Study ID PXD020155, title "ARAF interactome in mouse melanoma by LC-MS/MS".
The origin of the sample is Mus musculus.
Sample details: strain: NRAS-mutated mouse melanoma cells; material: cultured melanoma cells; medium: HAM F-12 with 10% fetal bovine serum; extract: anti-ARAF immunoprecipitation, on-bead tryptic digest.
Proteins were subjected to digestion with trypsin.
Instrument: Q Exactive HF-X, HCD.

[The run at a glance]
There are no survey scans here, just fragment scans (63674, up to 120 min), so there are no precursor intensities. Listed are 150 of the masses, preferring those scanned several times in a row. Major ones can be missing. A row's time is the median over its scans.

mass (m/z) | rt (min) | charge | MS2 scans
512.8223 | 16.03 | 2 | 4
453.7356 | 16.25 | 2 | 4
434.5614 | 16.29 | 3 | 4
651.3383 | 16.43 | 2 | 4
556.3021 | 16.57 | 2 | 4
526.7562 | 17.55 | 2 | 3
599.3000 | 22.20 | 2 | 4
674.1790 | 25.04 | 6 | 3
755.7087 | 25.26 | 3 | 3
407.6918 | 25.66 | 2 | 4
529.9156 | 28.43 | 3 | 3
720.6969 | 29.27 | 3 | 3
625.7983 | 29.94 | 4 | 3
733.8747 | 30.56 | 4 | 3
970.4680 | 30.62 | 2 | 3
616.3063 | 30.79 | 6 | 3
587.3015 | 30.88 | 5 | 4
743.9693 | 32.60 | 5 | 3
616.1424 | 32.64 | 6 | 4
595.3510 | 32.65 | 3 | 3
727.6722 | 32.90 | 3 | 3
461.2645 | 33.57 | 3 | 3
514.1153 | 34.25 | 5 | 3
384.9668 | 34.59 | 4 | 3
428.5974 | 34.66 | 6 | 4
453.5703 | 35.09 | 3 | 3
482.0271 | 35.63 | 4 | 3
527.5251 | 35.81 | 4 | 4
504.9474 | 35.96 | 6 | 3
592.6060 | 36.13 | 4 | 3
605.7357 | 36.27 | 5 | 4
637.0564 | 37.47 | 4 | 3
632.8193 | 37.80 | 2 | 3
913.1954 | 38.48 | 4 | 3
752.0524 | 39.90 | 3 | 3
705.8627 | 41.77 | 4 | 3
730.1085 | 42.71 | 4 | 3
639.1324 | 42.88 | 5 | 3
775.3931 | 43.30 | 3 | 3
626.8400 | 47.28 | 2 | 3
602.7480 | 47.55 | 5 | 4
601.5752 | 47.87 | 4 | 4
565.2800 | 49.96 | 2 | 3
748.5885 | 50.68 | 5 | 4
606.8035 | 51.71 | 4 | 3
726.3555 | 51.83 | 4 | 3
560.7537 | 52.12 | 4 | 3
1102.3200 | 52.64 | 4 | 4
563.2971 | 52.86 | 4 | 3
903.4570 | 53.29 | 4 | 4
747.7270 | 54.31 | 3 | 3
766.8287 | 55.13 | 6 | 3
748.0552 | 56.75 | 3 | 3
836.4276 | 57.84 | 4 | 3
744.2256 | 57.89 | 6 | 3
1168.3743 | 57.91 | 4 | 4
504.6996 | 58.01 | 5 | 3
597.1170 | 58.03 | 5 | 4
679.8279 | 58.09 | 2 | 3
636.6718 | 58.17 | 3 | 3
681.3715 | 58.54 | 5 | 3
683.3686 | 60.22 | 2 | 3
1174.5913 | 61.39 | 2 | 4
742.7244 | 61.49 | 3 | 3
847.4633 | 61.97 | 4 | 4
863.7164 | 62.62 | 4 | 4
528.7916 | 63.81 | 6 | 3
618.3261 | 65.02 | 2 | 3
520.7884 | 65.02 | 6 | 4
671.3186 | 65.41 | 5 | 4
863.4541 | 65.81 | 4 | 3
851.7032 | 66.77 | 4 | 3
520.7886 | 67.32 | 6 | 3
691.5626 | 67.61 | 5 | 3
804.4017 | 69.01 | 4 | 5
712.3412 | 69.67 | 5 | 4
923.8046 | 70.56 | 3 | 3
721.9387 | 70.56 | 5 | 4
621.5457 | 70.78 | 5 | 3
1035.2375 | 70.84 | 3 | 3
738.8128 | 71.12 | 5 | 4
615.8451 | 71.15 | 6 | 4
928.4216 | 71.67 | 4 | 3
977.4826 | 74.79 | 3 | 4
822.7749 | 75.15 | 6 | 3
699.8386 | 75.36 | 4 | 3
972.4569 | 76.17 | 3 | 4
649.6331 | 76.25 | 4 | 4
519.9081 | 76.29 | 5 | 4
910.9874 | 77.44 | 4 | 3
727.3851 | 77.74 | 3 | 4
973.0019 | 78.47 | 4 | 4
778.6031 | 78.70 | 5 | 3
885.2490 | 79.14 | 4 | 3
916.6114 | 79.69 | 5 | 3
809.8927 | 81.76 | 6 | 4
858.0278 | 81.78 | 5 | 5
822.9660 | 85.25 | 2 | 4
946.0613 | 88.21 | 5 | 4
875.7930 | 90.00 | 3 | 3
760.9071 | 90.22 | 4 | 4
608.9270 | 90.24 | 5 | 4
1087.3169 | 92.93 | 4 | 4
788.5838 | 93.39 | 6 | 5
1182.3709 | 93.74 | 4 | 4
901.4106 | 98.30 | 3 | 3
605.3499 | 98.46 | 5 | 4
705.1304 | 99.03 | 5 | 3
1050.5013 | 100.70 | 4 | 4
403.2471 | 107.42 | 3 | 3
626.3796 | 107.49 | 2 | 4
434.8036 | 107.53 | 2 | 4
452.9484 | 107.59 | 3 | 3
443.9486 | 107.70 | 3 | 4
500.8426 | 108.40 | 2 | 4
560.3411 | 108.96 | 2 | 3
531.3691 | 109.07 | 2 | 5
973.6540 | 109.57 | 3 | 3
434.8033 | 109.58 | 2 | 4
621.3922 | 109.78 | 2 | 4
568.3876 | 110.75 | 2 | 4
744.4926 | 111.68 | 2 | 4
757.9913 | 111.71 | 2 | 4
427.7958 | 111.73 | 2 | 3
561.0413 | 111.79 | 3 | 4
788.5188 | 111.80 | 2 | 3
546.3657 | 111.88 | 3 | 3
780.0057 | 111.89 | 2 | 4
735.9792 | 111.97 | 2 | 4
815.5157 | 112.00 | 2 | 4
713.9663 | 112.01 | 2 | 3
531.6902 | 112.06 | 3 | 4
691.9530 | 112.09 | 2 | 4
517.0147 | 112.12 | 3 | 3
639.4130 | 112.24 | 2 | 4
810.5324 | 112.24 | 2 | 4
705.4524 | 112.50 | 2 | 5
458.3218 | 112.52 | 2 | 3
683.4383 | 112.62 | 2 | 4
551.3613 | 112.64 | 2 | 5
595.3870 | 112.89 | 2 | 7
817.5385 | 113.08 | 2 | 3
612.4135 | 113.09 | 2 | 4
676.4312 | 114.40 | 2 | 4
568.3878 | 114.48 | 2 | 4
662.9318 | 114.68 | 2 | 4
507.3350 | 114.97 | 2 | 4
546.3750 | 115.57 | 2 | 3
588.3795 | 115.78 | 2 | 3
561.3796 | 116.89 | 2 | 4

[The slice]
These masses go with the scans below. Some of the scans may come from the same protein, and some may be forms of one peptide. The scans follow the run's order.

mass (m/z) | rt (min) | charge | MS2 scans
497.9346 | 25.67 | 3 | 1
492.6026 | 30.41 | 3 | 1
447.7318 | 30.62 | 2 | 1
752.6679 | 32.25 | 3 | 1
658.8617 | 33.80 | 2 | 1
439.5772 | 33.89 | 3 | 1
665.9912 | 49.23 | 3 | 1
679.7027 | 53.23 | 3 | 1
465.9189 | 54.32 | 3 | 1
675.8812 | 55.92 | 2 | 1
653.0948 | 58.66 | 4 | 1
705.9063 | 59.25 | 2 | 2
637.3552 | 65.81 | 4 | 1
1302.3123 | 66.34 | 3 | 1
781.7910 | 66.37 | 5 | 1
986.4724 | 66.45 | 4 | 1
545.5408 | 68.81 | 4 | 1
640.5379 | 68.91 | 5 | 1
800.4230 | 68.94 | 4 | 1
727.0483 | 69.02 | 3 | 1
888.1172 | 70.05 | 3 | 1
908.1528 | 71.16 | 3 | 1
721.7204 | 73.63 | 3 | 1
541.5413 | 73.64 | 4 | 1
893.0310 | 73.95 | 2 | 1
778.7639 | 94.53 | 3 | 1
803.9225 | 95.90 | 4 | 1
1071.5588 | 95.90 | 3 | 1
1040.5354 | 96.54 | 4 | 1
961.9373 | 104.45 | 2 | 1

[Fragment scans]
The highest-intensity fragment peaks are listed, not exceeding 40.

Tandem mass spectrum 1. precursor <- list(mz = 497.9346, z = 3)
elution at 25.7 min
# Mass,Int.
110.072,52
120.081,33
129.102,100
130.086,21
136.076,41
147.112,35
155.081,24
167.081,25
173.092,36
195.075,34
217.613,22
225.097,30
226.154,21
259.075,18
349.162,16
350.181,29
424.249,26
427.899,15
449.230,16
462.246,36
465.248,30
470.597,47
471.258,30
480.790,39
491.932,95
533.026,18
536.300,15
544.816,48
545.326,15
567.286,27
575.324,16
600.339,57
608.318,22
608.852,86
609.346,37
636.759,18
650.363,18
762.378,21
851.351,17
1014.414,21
Candidate sequences:
1. QM[Oxidation]QQIRMSLRGK 90%
From: Large ribosomal subunit protein uL10 (Rplp0, P14869)
Ion assignments:
- 147.112: y1
- 424.249: y7^2
- 480.790: y8^2
- 544.816: y9^2
- 608.852: y10^2
- 129.102: y1-H2O
- 130.086: y1-NH3
- 600.339: y10-NH3^2
- 259.075: b2-NH3
- 491.932: prec-H2O^3

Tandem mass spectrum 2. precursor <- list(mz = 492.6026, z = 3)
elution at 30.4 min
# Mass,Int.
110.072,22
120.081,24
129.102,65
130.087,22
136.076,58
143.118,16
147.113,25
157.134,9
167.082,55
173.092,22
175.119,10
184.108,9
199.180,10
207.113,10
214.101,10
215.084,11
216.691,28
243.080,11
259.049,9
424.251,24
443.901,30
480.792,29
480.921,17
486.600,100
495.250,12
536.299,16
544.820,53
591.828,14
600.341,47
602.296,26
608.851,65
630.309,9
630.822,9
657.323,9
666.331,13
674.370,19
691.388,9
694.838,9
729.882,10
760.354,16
Against scan 1, the neutral mass is about 16.00 Da lighter. The peaks in common include that scan's y1, y7^2, y8^2, y9^2 and y10^2.
Candidate sequences:
1. QMQQIRMSLRGK 99%
From: Large ribosomal subunit protein uL10 (Rplp0, P14869)
Ion assignments:
- 147.113: y1
- 691.388: y6
- 424.251: y7^2
- 480.792: y8^2
- 544.820: y9^2
- 608.851: y10^2
- 674.370: y11^2
- 129.102: y1-H2O
- 130.087: y1-NH3
- 600.341: y10-NH3^2
- 243.080: b2-NH3
- 486.600: prec-H2O^3

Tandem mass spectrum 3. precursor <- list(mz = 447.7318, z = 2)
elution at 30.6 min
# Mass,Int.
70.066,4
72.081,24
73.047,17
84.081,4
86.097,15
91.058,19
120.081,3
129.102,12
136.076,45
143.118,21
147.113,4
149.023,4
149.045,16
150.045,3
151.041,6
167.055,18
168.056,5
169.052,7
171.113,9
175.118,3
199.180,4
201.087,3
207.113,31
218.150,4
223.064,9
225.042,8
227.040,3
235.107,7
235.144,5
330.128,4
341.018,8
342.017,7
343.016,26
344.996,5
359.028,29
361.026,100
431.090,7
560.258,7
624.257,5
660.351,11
Candidate sequences:
1. AYAEELAK 90%
From: Very-long-chain 3-oxoacyl-CoA reductase (Hsd17b12, O70503)
Ion assignments:
- 147.113: y1
- 218.150: y2
- 660.351: y6
- 235.107: b2
- 129.102: y1-H2O
- 207.113: a2
- 330.128: internal AEE
- 84.081: K-NH3 immonium
- 86.097: L/I immonium
- 136.076: Y immonium

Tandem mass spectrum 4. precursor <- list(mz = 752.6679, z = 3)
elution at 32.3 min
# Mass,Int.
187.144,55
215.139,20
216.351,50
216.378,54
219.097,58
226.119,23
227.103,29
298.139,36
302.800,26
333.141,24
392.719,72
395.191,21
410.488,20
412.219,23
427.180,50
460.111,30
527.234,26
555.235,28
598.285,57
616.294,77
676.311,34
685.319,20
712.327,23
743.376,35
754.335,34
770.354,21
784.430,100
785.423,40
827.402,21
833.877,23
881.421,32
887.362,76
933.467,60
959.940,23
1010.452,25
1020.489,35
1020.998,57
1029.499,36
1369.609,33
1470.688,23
Candidate sequences:
1. ETKAADPPAENSSAPEAEQGGAE 90%
From: Y-box-binding protein 1 (Ybx1, P62960)
Ion assignments:
- 219.097: y2
- 333.141: y4
- 887.362: y9
- 616.294: b6
- 881.421: b9
- 1369.609: b14
- 685.319: b14^2
- 833.877: b17^2
- 412.219: b4-H2O
- 598.285: b6-H2O
- 676.311: b14-H2O^2
- 1010.452: b21-H2O^2
- 298.139: internal PAE
- 395.191: internal PPAE
- 427.180: internal PEAE
- 555.235: internal PEAEQ

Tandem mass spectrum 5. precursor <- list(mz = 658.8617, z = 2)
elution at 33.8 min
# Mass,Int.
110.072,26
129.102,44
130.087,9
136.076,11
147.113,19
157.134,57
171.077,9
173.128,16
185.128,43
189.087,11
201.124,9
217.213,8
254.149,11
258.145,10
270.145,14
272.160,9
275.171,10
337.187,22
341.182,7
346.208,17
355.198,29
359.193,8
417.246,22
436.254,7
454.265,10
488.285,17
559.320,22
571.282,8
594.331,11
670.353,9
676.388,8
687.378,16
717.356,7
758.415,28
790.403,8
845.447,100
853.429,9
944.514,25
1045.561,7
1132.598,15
Candidate sequences:
1. ALSTVSAQAAAAQK 99%
From: TATA-box binding protein associated factor 4 (Taf4, E9QAP7)
Ion assignments:
- 147.113: y1
- 275.171: y2
- 346.208: y3
- 417.246: y4
- 488.285: y5
- 687.378: y7
- 845.447: y9
- 944.514: y10
- 1045.561: y11
- 1132.598: y12
- 185.128: b2
- 272.160: b3
- 129.102: y1-H2O
- 130.087: y1-NH3
- 258.145: y2-NH3
- 670.353: y7-NH3
- 254.149: b3-H2O
- 355.198: b4-H2O
- 454.265: b5-H2O
- 157.134: a2
- 171.077: internal ST-H2O
- 173.128: internal LS-CO
- 189.087: internal ST
- 201.124: internal LS
- 359.193: internal TVSA

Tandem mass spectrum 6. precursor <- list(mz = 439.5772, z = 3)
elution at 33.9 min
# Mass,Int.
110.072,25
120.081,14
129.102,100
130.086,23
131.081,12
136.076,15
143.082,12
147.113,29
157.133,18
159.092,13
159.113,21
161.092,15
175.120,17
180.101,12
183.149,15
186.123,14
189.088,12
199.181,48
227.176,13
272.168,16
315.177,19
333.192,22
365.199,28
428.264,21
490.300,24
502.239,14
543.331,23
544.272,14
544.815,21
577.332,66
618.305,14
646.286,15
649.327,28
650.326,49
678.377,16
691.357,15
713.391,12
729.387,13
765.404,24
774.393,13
Candidate sequences:
1. ALSTVSAQAAAAQK 60%
2. something unlisted 40%
From: TATA-box binding protein associated factor 4 (Taf4, E9QAP7), if the peptide is right
Ion assignments:
- 147.113: y1
- 129.102: y1-H2O
- 130.086: y1-NH3
- 157.133: a2

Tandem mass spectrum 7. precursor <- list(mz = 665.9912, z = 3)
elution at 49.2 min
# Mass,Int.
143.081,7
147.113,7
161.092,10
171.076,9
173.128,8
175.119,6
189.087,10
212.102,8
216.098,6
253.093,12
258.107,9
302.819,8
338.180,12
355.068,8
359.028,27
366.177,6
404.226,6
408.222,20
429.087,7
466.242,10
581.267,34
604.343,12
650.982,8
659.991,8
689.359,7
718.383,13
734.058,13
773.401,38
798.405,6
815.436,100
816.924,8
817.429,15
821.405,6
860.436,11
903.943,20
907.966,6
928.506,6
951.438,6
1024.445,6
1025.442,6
Candidate sequences:
1. TVPGASTTSTAATETMENVK 60%
2. something unlisted 40%
From: TATA-box binding protein associated factor 4 (Taf4, E9QAP7), if the peptide is right
Ion assignments:
- 147.113: y1
- 951.438: y8
- 408.222: b5-H2O
- 173.128: a2
- 659.991: prec-H2O^3

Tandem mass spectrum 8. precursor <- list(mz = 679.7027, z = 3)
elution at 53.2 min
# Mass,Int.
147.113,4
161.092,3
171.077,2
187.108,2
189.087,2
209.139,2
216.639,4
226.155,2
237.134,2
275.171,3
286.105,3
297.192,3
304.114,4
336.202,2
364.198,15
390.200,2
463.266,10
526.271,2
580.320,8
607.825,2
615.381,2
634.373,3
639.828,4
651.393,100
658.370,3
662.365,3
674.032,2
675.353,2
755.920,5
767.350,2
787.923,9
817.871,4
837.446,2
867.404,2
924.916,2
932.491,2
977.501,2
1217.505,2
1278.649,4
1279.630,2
Candidate sequences:
1. [Acetyl]-ALHVPKAPGFAQM[Oxidation]LKDGAK 90%
From: T-complex protein 1 subunit theta (Cct8, P42932)
Ion assignments:
- 147.113: y1
- 275.171: y3
- 390.200: y4
- 977.501: y9
- 1278.649: y12
- 639.828: y12^2
- 675.353: y13^2
- 787.923: y15^2
- 364.198: b3
- 463.266: b4
- 607.825: y12-CH4SO^2
- 755.920: y15-CH4SO^2
- 336.202: a3
- 658.370: prec-CH4SO^3
- 674.032: prec-NH3^3
- 297.192: internal PKA

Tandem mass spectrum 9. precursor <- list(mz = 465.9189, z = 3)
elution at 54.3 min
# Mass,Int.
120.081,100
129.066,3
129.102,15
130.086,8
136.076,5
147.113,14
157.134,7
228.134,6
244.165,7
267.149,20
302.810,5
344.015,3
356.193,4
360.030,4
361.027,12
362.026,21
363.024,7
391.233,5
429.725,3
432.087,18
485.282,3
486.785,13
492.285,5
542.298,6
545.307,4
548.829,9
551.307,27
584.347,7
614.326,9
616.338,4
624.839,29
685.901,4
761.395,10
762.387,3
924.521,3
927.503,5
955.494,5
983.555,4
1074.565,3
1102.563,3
Candidate sequences:
1. FFETRVAGPPFK 99%
From: Mediator of RNA polymerase II transcription subunit 14 (Med14, A2ABV5)
Ion assignments:
- 147.113: y1
- 391.233: y3
- 545.307: y5
- 616.338: y6
- 486.785: y9^2
- 551.307: y10^2
- 624.839: y11^2
- 1102.563: b10
- 129.102: y1-H2O
- 130.086: y1-NH3
- 542.298: y10-H2O^2
- 762.387: b6-H2O
- 267.149: a2
- 1074.565: a10
- 129.066: internal AG
- 228.134: internal VAG
- 120.081: F immonium

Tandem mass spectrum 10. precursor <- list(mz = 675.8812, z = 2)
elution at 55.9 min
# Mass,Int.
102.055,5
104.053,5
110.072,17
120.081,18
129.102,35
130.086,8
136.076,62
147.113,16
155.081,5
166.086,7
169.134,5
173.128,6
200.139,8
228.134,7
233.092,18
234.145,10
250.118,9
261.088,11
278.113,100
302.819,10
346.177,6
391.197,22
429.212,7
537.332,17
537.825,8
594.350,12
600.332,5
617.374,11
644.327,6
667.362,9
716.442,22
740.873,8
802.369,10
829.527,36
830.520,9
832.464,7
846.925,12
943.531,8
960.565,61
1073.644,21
Candidate sequences:
1. YNIMLVRLNSK 99%
From: T-complex protein 1 subunit theta (Cct8, P42932)
Ion assignments:
- 147.113: y1
- 234.145: y2
- 617.374: y5
- 716.442: y6
- 829.527: y7
- 960.565: y8
- 1073.644: y9
- 537.332: y9^2
- 594.350: y10^2
- 278.113: b2
- 391.197: b3
- 129.102: y1-H2O
- 130.086: y1-NH3
- 943.531: y8-NH3
- 261.088: b2-NH3
- 250.118: a2
- 667.362: prec-NH3^2
- 200.139: internal NI-CO
- 228.134: internal NI
- 104.053: M immonium
- 136.076: Y immonium

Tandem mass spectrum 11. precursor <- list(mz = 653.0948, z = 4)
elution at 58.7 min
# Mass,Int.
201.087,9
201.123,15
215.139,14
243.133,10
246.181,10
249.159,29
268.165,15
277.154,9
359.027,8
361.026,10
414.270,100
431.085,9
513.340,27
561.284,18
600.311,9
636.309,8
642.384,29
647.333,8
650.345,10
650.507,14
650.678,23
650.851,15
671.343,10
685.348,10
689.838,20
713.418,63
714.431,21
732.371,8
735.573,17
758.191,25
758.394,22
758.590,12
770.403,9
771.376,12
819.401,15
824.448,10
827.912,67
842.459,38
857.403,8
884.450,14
Candidate sequences:
1. LYSVHQEGNKNVGLDIEAEVPAVK 99%
From: T-complex protein 1 subunit theta (Cct8, P42932)
Ion assignments:
- 246.181: y2
- 414.270: y4
- 513.340: y5
- 642.384: y6
- 713.418: y7
- 842.459: y8
- 277.154: b2
- 600.311: b5
- 857.403: b7
- 685.348: b12^2
- 770.403: b14^2
- 827.912: b15^2
- 884.450: b16^2
- 824.448: y8-H2O
- 819.401: b15-NH3^2
- 249.159: a2
- 201.087: internal EA
- 215.139: internal IE-CO
- 243.133: internal IE
- 268.165: internal VPA

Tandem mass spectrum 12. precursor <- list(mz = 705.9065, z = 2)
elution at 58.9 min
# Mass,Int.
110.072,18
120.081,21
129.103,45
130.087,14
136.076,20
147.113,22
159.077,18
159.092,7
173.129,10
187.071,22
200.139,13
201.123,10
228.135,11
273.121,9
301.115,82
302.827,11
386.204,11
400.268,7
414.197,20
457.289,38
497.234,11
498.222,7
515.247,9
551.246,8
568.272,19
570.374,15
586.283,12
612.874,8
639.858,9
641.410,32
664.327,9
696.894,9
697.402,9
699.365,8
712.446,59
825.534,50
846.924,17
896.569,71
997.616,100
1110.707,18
Candidate sequences:
1. DANLTALAAIGPRK 99%
From: TATA-box binding protein associated factor 4 (Taf4, E9QAP7)
Ion assignments:
- 147.113: y1
- 400.268: y3
- 457.289: y4
- 570.374: y5
- 641.410: y6
- 712.446: y7
- 825.534: y8
- 896.569: y9
- 997.616: y10
- 1110.707: y11
- 612.874: y12^2
- 187.071: b2
- 301.115: b3
- 414.197: b4
- 515.247: b5
- 586.283: b6
- 699.365: b7
- 129.103: y1-H2O
- 130.087: y1-NH3
- 497.234: b5-H2O
- 498.222: b5-NH3
- 568.272: b6-H2O
- 159.077: a2
- 273.121: a3
- 386.204: a4
- 696.894: prec-H2O^2
- 697.402: prec-NH3^2
- 200.139: internal NL-CO
- 228.135: internal NL

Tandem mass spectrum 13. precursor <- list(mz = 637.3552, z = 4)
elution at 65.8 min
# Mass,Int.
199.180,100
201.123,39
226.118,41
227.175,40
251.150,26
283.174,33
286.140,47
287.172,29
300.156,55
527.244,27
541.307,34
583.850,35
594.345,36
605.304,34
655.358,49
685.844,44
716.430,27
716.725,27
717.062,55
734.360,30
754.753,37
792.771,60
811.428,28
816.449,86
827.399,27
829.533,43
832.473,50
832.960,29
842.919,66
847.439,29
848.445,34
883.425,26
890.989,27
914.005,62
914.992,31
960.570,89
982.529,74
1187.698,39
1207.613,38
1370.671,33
Candidate sequences:
1. VADIALHYANKYNIMLVRLNSK 99%
From: T-complex protein 1 subunit theta (Cct8, P42932)
Ion assignments:
- 829.533: y7
- 960.570: y8
- 1187.698: y10
- 832.473: y14^2
- 914.005: y15^2
- 982.529: y16^2
- 655.358: y16^3
- 716.725: y18^3
- 792.771: y20^3
- 816.449: y21^3
- 286.140: b3
- 251.150: internal LH
- 300.156: internal ADI
- 717.062: y18^3 iso1

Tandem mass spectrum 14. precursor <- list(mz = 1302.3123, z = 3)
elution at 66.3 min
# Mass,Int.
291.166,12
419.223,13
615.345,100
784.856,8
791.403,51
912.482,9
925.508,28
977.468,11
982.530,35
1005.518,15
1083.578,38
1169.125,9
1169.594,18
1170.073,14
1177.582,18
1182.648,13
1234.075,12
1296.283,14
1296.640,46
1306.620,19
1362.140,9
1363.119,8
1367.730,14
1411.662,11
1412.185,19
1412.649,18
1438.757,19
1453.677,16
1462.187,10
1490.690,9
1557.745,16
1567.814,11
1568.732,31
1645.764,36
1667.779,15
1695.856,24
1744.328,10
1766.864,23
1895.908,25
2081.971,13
Candidate sequences:
1. YLRSVGDGETVEFDVVEGEKGAEAANVTGPGGVPVQGSK 99%
From: Y-box-binding protein 1 (Ybx1, P62960)
Ion assignments:
- 291.166: y3
- 419.223: y4
- 615.345: y6
- 925.508: y10
- 982.530: y11
- 1083.578: y12
- 1182.648: y13
- 1367.730: y15
- 1438.757: y16
- 1567.814: y17
- 1695.856: y19
- 912.482: y20^2
- 1005.518: y22^2
- 1169.125: y25^2
- 1557.745: y32^2
- 791.403: b7
- 977.468: b9
- 1177.582: b11
- 1306.620: b12
- 1453.677: b13
- 1568.732: b14
- 784.856: b14^2
- 1667.779: b15
- 1766.864: b16
- 1895.908: b17
- 2081.971: b19
- 1234.075: b23^2
- 1362.140: b26^2
- 1411.662: b27^2
- 1462.187: b28^2
- 1490.690: b29^2
- 1645.764: b33^2
- 1296.283: prec-H2O^3
- 1296.640: prec-NH3^3

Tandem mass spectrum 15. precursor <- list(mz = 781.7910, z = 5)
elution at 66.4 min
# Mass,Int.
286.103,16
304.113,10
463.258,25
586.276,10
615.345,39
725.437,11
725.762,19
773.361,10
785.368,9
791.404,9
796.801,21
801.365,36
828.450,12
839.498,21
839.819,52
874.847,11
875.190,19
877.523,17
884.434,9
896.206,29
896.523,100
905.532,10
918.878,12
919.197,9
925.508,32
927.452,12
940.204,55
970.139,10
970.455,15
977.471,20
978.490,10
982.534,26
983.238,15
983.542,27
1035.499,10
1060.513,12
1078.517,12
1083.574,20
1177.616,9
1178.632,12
The same neutral mass as scan 14, at another charge and at about the same time. Shared peaks include scan 14's b7, b9, y6, y10, y11 and y12.
Candidate sequences:
1. YLRSVGDGETVEFDVVEGEKGAEAANVTGPGGVPVQGSK 60%
2. something unlisted 40%
From: Y-box-binding protein 1 (Ybx1, P62960), if the peptide is right
Ion assignments:
- 615.345: y6
- 828.450: y9
- 925.508: y10
- 463.258: y10^2
- 982.534: y11
- 1083.574: y12
- 791.404: b7
- 977.471: b9
- 1078.517: b10
- 1060.513: b10-H2O
- 983.542: y11 iso1

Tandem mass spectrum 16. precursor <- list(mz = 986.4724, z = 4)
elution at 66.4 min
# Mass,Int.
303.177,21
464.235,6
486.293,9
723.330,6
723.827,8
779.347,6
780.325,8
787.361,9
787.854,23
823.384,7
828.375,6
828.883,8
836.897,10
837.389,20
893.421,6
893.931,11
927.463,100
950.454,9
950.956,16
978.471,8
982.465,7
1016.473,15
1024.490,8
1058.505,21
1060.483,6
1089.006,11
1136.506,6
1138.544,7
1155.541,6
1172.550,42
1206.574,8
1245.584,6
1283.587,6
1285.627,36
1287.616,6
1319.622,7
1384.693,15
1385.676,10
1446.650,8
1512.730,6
Candidate sequences:
1. YLRSVGDGETVEFDVVEGEKGAEAANVTGPGGVPVQGSK, carrying a calcium ion in place of two protons (+37.947 Da) at an undetermined site 40%
2. something unlisted 60%
From: Y-box-binding protein 1 (Ybx1, P62960), if the peptide is right
Ion assignments:
- 1024.490: y22^2
- 1089.006: y23^2
- 1138.544: y24^2
- 1245.584: y26^2

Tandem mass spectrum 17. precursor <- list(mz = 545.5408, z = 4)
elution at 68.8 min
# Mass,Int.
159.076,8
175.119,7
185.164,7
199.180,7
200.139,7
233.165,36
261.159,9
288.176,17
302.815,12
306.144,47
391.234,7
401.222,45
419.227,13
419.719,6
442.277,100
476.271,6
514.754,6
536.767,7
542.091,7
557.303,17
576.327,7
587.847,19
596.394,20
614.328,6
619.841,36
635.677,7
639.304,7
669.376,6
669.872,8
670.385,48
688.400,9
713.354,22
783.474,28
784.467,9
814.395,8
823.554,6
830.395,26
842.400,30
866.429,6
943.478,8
Candidate sequences:
1. NLRDVDEVSSLLRTSIM[Oxidation]SK 90%
From: T-complex protein 1 subunit theta (Cct8, P42932)
Ion assignments:
- 476.271: y8^2
- 576.327: y10^2
- 619.841: y11^2
- 669.376: y12^2
- 713.354: b6
- 842.400: b7
- 514.754: b9^2
- 587.847: y11-CH4SO^2
- 200.139: a2

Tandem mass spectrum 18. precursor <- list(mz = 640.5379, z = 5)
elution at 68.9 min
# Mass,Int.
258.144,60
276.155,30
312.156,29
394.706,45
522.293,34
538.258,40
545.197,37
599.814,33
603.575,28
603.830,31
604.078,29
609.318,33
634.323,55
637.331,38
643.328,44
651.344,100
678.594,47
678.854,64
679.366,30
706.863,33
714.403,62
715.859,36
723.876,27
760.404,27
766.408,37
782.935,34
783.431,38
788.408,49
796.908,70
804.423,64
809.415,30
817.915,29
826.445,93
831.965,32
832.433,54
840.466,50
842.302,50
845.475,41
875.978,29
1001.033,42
Candidate sequences:
1. HGITELHPDVVSYVSHATQQRLQNLVEK 90%
From: TATA-box binding protein associated factor 4 (Taf4, E9QAP7)
Ion assignments:
- 276.155: y2
- 714.403: y12^2
- 782.935: y13^2
- 522.293: y13^3
- 826.445: y14^2
- 875.978: y15^2
- 1001.033: y17^2
- 804.423: y21^3
- 538.258: b5
- 651.344: b6
- 788.408: b7
- 394.706: b7^2
- 599.814: b11^2
- 643.328: b12^2
- 817.915: b15^2
- 258.144: y2-H2O
- 634.323: b12-H2O^2
- 715.859: b13-H2O^2
- 760.404: a7
- 312.156: internal PDV
- 783.431: y13^2 iso1

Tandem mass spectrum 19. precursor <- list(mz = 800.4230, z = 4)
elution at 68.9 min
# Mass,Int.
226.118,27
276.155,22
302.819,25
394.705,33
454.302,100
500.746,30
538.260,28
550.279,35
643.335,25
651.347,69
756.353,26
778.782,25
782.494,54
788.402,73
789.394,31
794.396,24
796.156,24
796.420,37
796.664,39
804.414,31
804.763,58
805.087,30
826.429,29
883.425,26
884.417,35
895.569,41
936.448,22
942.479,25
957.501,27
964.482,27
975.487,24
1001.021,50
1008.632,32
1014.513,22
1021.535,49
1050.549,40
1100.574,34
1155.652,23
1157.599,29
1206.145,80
The same neutral mass as scan 18, at another charge and at about the same time. The peaks in common include that scan's b5, b6, b7, b7^2, b12^2, y2, y17^2 and y21^3.
Candidate sequences:
1. HGITELHPDVVSYVSHATQQRLQNLVEK 90%
From: TATA-box binding protein associated factor 4 (Taf4, E9QAP7)
Ion assignments:
- 276.155: y2
- 957.501: y16^2
- 1001.021: y17^2
- 1050.549: y18^2
- 1157.599: y20^2
- 1206.145: y21^2
- 804.414: y21^3
- 538.260: b5
- 651.347: b6
- 788.402: b7
- 394.705: b7^2
- 500.746: b9^2
- 550.279: b10^2
- 643.335: b12^2
- 796.156: prec-NH3^4

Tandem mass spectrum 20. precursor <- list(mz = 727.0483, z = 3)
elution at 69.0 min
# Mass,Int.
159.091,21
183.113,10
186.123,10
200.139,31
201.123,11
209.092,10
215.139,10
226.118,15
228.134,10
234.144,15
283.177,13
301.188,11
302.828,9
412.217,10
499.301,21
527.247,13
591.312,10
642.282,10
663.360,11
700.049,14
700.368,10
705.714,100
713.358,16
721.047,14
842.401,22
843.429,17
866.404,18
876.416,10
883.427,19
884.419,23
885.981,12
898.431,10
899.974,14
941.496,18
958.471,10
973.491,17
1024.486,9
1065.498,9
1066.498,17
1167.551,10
Candidate sequences:
1. NLRDVDEVSSLLRTSIM[Oxidation]SK 90%
From: T-complex protein 1 subunit theta (Cct8, P42932)
Ion assignments:
- 234.144: y2
- 228.134: b2
- 713.358: b6
- 842.401: b7
- 843.429: b15^2
- 899.974: b16^2
- 973.491: b17^2
- 200.139: a2
- 705.714: prec-CH4SO^3
- 721.047: prec-H2O^3

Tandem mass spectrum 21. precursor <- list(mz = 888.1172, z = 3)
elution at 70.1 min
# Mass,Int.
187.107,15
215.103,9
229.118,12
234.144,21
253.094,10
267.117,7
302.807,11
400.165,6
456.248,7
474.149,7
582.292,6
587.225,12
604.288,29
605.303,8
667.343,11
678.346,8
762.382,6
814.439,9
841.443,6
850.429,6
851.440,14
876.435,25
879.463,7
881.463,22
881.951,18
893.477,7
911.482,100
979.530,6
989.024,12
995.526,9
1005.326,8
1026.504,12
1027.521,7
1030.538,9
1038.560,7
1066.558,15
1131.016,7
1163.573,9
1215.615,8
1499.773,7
Candidate sequences:
1. IDENDVSKPLQIFHDPPLPASDSK 90%
From: Mediator of RNA polymerase II transcription subunit 14 (Med14, A2ABV5)
Ion assignments:
- 234.144: y2
- 604.288: y6
- 814.439: y8
- 911.482: y9
- 456.248: y9^2
- 1026.504: y10
- 1163.573: y11
- 582.292: y11^2
- 881.463: y16^2
- 989.024: y18^2
- 1038.560: y19^2
- 229.118: b2
- 587.225: b5
- 1499.773: b13
- 876.435: b15^2
- 893.477: y9-H2O
- 187.107: internal VS
- 215.103: internal DV
- 253.094: internal HD
- 474.149: internal DEND

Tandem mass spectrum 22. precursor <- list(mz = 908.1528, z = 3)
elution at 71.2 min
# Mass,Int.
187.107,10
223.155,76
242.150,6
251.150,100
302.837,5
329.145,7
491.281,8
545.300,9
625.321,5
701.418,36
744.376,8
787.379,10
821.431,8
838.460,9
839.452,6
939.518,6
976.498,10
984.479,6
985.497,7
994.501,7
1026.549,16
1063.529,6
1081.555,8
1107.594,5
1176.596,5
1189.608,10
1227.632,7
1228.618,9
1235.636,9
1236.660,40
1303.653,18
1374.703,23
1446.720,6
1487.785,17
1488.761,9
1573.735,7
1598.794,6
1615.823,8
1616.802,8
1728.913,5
Candidate sequences:
1. HLPTITTETLQLANYSTHPIGSLSK 90%
From: Mediator of RNA polymerase II transcription subunit 14 (Med14, A2ABV5)
Ion assignments:
- 491.281: y5
- 701.418: y7
- 838.460: y8
- 939.518: y9
- 1026.549: y10
- 1189.608: y11
- 1303.653: y12
- 1374.703: y13
- 1487.785: y14
- 744.376: y14^2
- 1615.823: y15
- 1728.913: y16
- 1236.660: y23^2
- 251.150: b2
- 994.501: b9
- 1107.594: b10
- 1235.636: b11
- 821.431: y8-NH3
- 1598.794: y15-NH3
- 1227.632: y23-H2O^2
- 976.498: b9-H2O
- 545.300: b10-H2O^2
- 223.155: a2
- 242.150: internal LQ

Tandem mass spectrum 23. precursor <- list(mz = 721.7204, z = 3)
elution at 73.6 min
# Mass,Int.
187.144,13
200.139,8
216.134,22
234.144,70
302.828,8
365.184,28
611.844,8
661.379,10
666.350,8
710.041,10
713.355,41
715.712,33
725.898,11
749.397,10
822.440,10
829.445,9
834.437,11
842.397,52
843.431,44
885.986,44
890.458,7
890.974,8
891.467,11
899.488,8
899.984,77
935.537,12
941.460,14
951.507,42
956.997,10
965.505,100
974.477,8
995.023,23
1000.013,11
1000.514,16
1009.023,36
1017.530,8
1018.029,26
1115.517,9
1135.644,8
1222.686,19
Against scan 20, the neutral mass is about 15.98 Da lighter. Recurring here: that scan's b6, b7, b15^2, b16^2 and y2. Moved by the same mass, divided by the ion's charge: that scan's b17^2 to 965.505.
Candidate sequences:
1. NLRDVDEVSSLLRTSIMSK 99%
From: T-complex protein 1 subunit theta (Cct8, P42932)
Ion assignments:
- 234.144: y2
- 365.184: y3
- 666.350: y6
- 822.440: y7
- 935.537: y8
- 1135.644: y10
- 1222.686: y11
- 611.844: y11^2
- 661.379: y12^2
- 725.898: y13^2
- 890.458: y16^2
- 713.355: b6
- 842.397: b7
- 941.460: b8
- 1115.517: b10
- 749.397: b13^2
- 843.431: b15^2
- 899.984: b16^2
- 965.505: b17^2
- 1009.023: b18^2
- 216.134: y2-H2O
- 834.437: b15-H2O^2
- 890.974: b16-H2O^2
- 891.467: b16-NH3^2
- 956.997: b17-NH3^2
- 1000.013: b18-H2O^2
- 1000.514: b18-NH3^2
- 200.139: a2
- 715.712: prec-H2O^3

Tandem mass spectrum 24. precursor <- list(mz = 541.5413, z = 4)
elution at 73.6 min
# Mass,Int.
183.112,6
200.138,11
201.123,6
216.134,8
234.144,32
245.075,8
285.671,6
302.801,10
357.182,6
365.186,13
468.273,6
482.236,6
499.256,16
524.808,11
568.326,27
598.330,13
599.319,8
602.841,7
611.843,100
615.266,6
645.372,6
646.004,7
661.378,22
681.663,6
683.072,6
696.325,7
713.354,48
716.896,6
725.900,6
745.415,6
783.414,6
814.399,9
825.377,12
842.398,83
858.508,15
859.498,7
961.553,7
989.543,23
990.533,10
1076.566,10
Same neutral mass as scan 23, in a different charge state and at about the same time. Shared peaks include scan 23's b6, b7, y2, y3, y11^2, y12^2 and y13^2.
Candidate sequences:
1. NLRDVDEVSSLLRTSIMSK 99%
From: T-complex protein 1 subunit theta (Cct8, P42932)
Ion assignments:
- 234.144: y2
- 365.186: y3
- 468.273: y8^2
- 524.808: y9^2
- 568.326: y10^2
- 611.843: y11^2
- 661.378: y12^2
- 725.900: y13^2
- 783.414: y14^2
- 646.004: y17^3
- 499.256: b4
- 598.330: b5
- 713.354: b6
- 357.182: b6^2
- 842.398: b7
- 216.134: y2-H2O
- 602.841: y11-H2O^2
- 716.896: y13-H2O^2
- 482.236: b4-NH3
- 696.325: b6-NH3
- 825.377: b7-NH3
- 200.138: a2
- 814.399: a7
- 183.112: internal SL-H2O
- 201.123: internal SL
- 245.075: internal DE

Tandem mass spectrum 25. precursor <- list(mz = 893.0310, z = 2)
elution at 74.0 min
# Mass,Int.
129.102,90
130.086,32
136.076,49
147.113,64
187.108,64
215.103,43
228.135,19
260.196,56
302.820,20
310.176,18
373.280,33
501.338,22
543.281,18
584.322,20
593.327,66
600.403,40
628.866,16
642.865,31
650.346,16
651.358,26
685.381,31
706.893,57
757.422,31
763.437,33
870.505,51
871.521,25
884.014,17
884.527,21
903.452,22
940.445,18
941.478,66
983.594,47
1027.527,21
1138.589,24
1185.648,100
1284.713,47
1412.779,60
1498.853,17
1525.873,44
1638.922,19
Candidate sequences:
1. ISRGTIEILSDVQLIK 99%
From: Large ribosomal subunit protein uL10 (Rplp0, P14869)
Ion assignments:
- 147.113: y1
- 260.196: y2
- 373.280: y3
- 501.338: y4
- 600.403: y5
- 757.422: b7
- 870.505: b8
- 983.594: b9
- 1185.648: b11
- 593.327: b11^2
- 1284.713: b12
- 642.865: b12^2
- 1412.779: b13
- 706.893: b13^2
- 1525.873: b14
- 763.437: b14^2
- 1638.922: b15
- 129.102: y1-H2O
- 130.086: y1-NH3
- 584.322: b11-H2O^2
- 884.014: prec-H2O^2
- 884.527: prec-NH3^2
- 187.108: internal DV-CO
- 215.103: internal DV
- 228.135: internal VQ

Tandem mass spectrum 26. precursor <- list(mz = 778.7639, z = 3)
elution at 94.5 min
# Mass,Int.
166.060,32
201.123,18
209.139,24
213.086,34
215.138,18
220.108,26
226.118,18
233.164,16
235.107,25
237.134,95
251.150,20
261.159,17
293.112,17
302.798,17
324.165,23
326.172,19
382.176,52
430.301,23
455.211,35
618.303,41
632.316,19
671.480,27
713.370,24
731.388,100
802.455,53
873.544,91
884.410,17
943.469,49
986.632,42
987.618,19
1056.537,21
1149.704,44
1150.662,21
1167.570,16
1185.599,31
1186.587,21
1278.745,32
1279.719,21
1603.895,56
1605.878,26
Candidate sequences:
1. VHSFFIPDIEYLSDLKGLIK 99%
From: Cytoplasmic 60S subunit biogenesis factor ZNF622 (Znf622, Q91VY9)
Ion assignments:
- 430.301: y4
- 671.480: y6
- 873.544: y8
- 986.632: y9
- 1149.704: y10
- 1278.745: y11
- 1603.895: y14
- 802.455: y14^2
- 237.134: b2
- 324.165: b3
- 618.303: b5
- 731.388: b6
- 943.469: b8
- 1056.537: b9
- 1185.599: b10
- 713.370: b6-H2O
- 1167.570: b10-H2O
- 209.139: a2
- 201.123: internal LS
- 213.086: internal PD
- 233.164: internal FI-CO
- 235.107: internal SF
- 261.159: internal FI
- 293.112: internal EY
- 326.172: internal IPD
- 382.176: internal SFF
- 455.211: internal PDIE

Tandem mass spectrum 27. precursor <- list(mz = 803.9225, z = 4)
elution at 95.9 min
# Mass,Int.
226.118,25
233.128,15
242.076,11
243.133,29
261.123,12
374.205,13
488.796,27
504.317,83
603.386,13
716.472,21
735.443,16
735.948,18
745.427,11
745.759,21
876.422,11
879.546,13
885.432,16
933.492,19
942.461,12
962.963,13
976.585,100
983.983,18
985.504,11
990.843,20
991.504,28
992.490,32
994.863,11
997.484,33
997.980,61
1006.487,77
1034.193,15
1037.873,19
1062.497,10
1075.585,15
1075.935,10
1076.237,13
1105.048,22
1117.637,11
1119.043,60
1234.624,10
Candidate sequences:
1. IEAEDFTSRLYRELNSSPQPYLVPFLK 90%
From: TATA-box binding protein associated factor 4 (Taf4, E9QAP7)
Ion assignments:
- 504.317: y4
- 603.386: y5
- 716.472: y6
- 976.585: y8
- 488.796: y8^2
- 990.843: y25^3
- 243.133: b2
- 962.963: b16^2
- 1006.487: b17^2
- 1119.043: b19^2
- 997.484: b17-H2O^2
- 997.980: b17-NH3^2
- 226.118: internal PQ
- 233.128: internal PY-CO
- 261.123: internal PY
- 374.205: internal PYL

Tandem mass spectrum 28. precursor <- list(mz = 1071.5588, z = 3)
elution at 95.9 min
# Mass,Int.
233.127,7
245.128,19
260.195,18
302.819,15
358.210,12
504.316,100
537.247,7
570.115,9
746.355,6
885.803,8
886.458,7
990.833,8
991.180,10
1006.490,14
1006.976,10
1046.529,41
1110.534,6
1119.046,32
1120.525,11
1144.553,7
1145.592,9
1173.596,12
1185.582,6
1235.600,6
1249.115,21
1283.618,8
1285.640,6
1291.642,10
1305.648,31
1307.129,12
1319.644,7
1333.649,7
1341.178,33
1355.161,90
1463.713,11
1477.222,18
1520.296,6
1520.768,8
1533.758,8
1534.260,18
Same neutral mass as scan 27, at another charge and at about the same time. Shared peaks include that scan's b17^2, b19^2 and y4.
Candidate sequences:
1. IEAEDFTSRLYRELNSSPQPYLVPFLK 90%
From: TATA-box binding protein associated factor 4 (Taf4, E9QAP7)
Ion assignments:
- 260.195: y2
- 504.316: y4
- 1006.490: b17^2
- 1119.046: b19^2
- 1249.115: b21^2
- 1305.648: b22^2
- 1355.161: b23^2
- 1477.222: b25^2
- 1533.758: b26^2
- 1144.553: b10-H2O
- 1463.713: b12-H2O
- 1110.534: b19-NH3^2
- 245.128: internal PF
- 358.210: internal PFL
- 1534.260: b26^2 iso1

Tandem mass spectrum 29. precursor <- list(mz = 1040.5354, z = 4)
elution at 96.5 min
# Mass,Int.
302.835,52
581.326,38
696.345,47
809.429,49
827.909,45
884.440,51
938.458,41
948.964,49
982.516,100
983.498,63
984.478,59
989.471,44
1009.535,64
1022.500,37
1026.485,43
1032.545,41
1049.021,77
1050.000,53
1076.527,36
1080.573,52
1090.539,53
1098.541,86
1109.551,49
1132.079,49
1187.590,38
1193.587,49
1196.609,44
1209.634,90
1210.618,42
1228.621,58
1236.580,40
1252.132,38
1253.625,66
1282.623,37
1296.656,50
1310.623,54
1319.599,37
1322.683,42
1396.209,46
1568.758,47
Candidate sequences:
1. LYSVHQEGNKNVGLDIEAEVPAVKDMLEASILDTYLGK 90%
From: T-complex protein 1 subunit theta (Cct8, P42932)
Ion assignments:
- 581.326: y5
- 696.345: y6
- 809.429: y7
- 1009.535: y9
- 1080.573: y10
- 1209.634: y11
- 1322.683: y12
- 1568.758: y14
- 982.516: y18^2
- 1132.079: y21^2
- 1196.609: y22^2
- 827.909: b15^2
- 884.440: b16^2
- 948.964: b17^2
- 984.478: b18^2
- 1049.021: b19^2
- 1098.541: b20^2
- 1193.587: b33^3
- 1187.590: y22-H2O^2

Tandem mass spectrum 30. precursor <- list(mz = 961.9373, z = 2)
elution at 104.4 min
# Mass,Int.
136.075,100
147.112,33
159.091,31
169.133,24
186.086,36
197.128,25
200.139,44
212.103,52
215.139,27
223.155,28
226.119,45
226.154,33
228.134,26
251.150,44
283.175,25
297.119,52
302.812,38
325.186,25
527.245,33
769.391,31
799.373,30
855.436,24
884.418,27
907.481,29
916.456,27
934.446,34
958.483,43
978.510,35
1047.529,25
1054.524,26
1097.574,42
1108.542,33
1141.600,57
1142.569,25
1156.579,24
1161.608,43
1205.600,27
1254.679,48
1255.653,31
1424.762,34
Candidate sequences: unassigned

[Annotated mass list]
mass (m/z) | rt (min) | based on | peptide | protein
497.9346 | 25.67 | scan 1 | QM[Oxidation]QQIRMSLRGK | Rplp0
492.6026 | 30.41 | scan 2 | QMQQIRMSLRGK | Rplp0
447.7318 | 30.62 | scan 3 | AYAEELAK | Hsd17b12
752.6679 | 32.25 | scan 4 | ETKAADPPAENSSAPEAEQGGAE | Ybx1
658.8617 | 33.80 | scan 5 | ALSTVSAQAAAAQK | Taf4
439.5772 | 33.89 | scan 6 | ALSTVSAQAAAAQK (uncertain) | Taf4, if the peptide is right
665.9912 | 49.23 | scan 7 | TVPGASTTSTAATETMENVK (uncertain) | Taf4, if the peptide is right
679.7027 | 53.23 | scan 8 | [Acetyl]-ALHVPKAPGFAQM[Oxidation]LKDGAK | Cct8
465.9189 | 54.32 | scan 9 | FFETRVAGPPFK | Med14
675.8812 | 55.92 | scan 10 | YNIMLVRLNSK | Cct8
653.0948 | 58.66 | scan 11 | LYSVHQEGNKNVGLDIEAEVPAVK | Cct8
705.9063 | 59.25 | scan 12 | DANLTALAAIGPRK | Taf4
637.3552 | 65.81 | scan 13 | VADIALHYANKYNIMLVRLNSK | Cct8
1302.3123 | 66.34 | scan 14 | YLRSVGDGETVEFDVVEGEKGAEAANVTGPGGVPVQGSK | Ybx1
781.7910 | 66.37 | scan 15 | YLRSVGDGETVEFDVVEGEKGAEAANVTGPGGVPVQGSK (uncertain) | Ybx1, if the peptide is right
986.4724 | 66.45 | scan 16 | YLRSVGDGETVEFDVVEGEKGAEAANVTGPGGVPVQGSK + a calcium ion in place of two protons (+37.947 Da) (site open) (only a guess) | Ybx1, if the peptide is right
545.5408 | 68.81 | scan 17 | NLRDVDEVSSLLRTSIM[Oxidation]SK | Cct8
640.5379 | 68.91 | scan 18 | HGITELHPDVVSYVSHATQQRLQNLVEK | Taf4
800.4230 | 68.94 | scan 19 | HGITELHPDVVSYVSHATQQRLQNLVEK | Taf4
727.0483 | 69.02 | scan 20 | NLRDVDEVSSLLRTSIM[Oxidation]SK | Cct8
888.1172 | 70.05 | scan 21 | IDENDVSKPLQIFHDPPLPASDSK | Med14
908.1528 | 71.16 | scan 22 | HLPTITTETLQLANYSTHPIGSLSK | Med14
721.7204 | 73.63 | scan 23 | NLRDVDEVSSLLRTSIMSK | Cct8
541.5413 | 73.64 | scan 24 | NLRDVDEVSSLLRTSIMSK | Cct8
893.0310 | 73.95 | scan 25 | ISRGTIEILSDVQLIK | Rplp0
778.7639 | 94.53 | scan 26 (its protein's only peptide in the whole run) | VHSFFIPDIEYLSDLKGLIK | Znf622 (rests on one peptide)
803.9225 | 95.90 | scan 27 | IEAEDFTSRLYRELNSSPQPYLVPFLK | Taf4
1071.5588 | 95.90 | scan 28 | IEAEDFTSRLYRELNSSPQPYLVPFLK | Taf4
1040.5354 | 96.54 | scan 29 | LYSVHQEGNKNVGLDIEAEVPAVKDMLEASILDTYLGK | Cct8
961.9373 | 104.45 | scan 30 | unknown | -

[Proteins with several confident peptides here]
- Scans 1, 2 and 25: 2 peptides of Large ribosomal subunit protein uL10 (Rplp0, P14869). These scans cover residues 39-50 and 147-162 of its 317 residues.
- Scans 4 and 14: 2 peptides of Y-box-binding protein 1 (Ybx1, P62960). These scans cover residues 97-135 and 300-322 of its 322 residues. Scans 15 and 16 may belong here too.
- Scans 5, 12, 18, 19, 27 and 28: 4 peptides of TATA-box binding protein associated factor 4 (Taf4, E9QAP7). These scans cover residues 590-616, 761-774, 846-873 and 960-973 of its 1042 residues. Scans 6 and 7 may belong here too.
- Scans 8, 10, 11, 13, 17, 20, 23, 24 and 29: 6 peptides of T-complex protein 1 subunit theta (Cct8, P42932). These scans cover residues 2-20, 153-171, 297-318 and 467-504 of its 548 residues.
- Scans 9, 21 and 22: 3 peptides of Mediator of RNA polymerase II transcription subunit 14 (Med14, A2ABV5). These scans cover residues 367-390, 517-541 and 1289-1300 of its 1459 residues.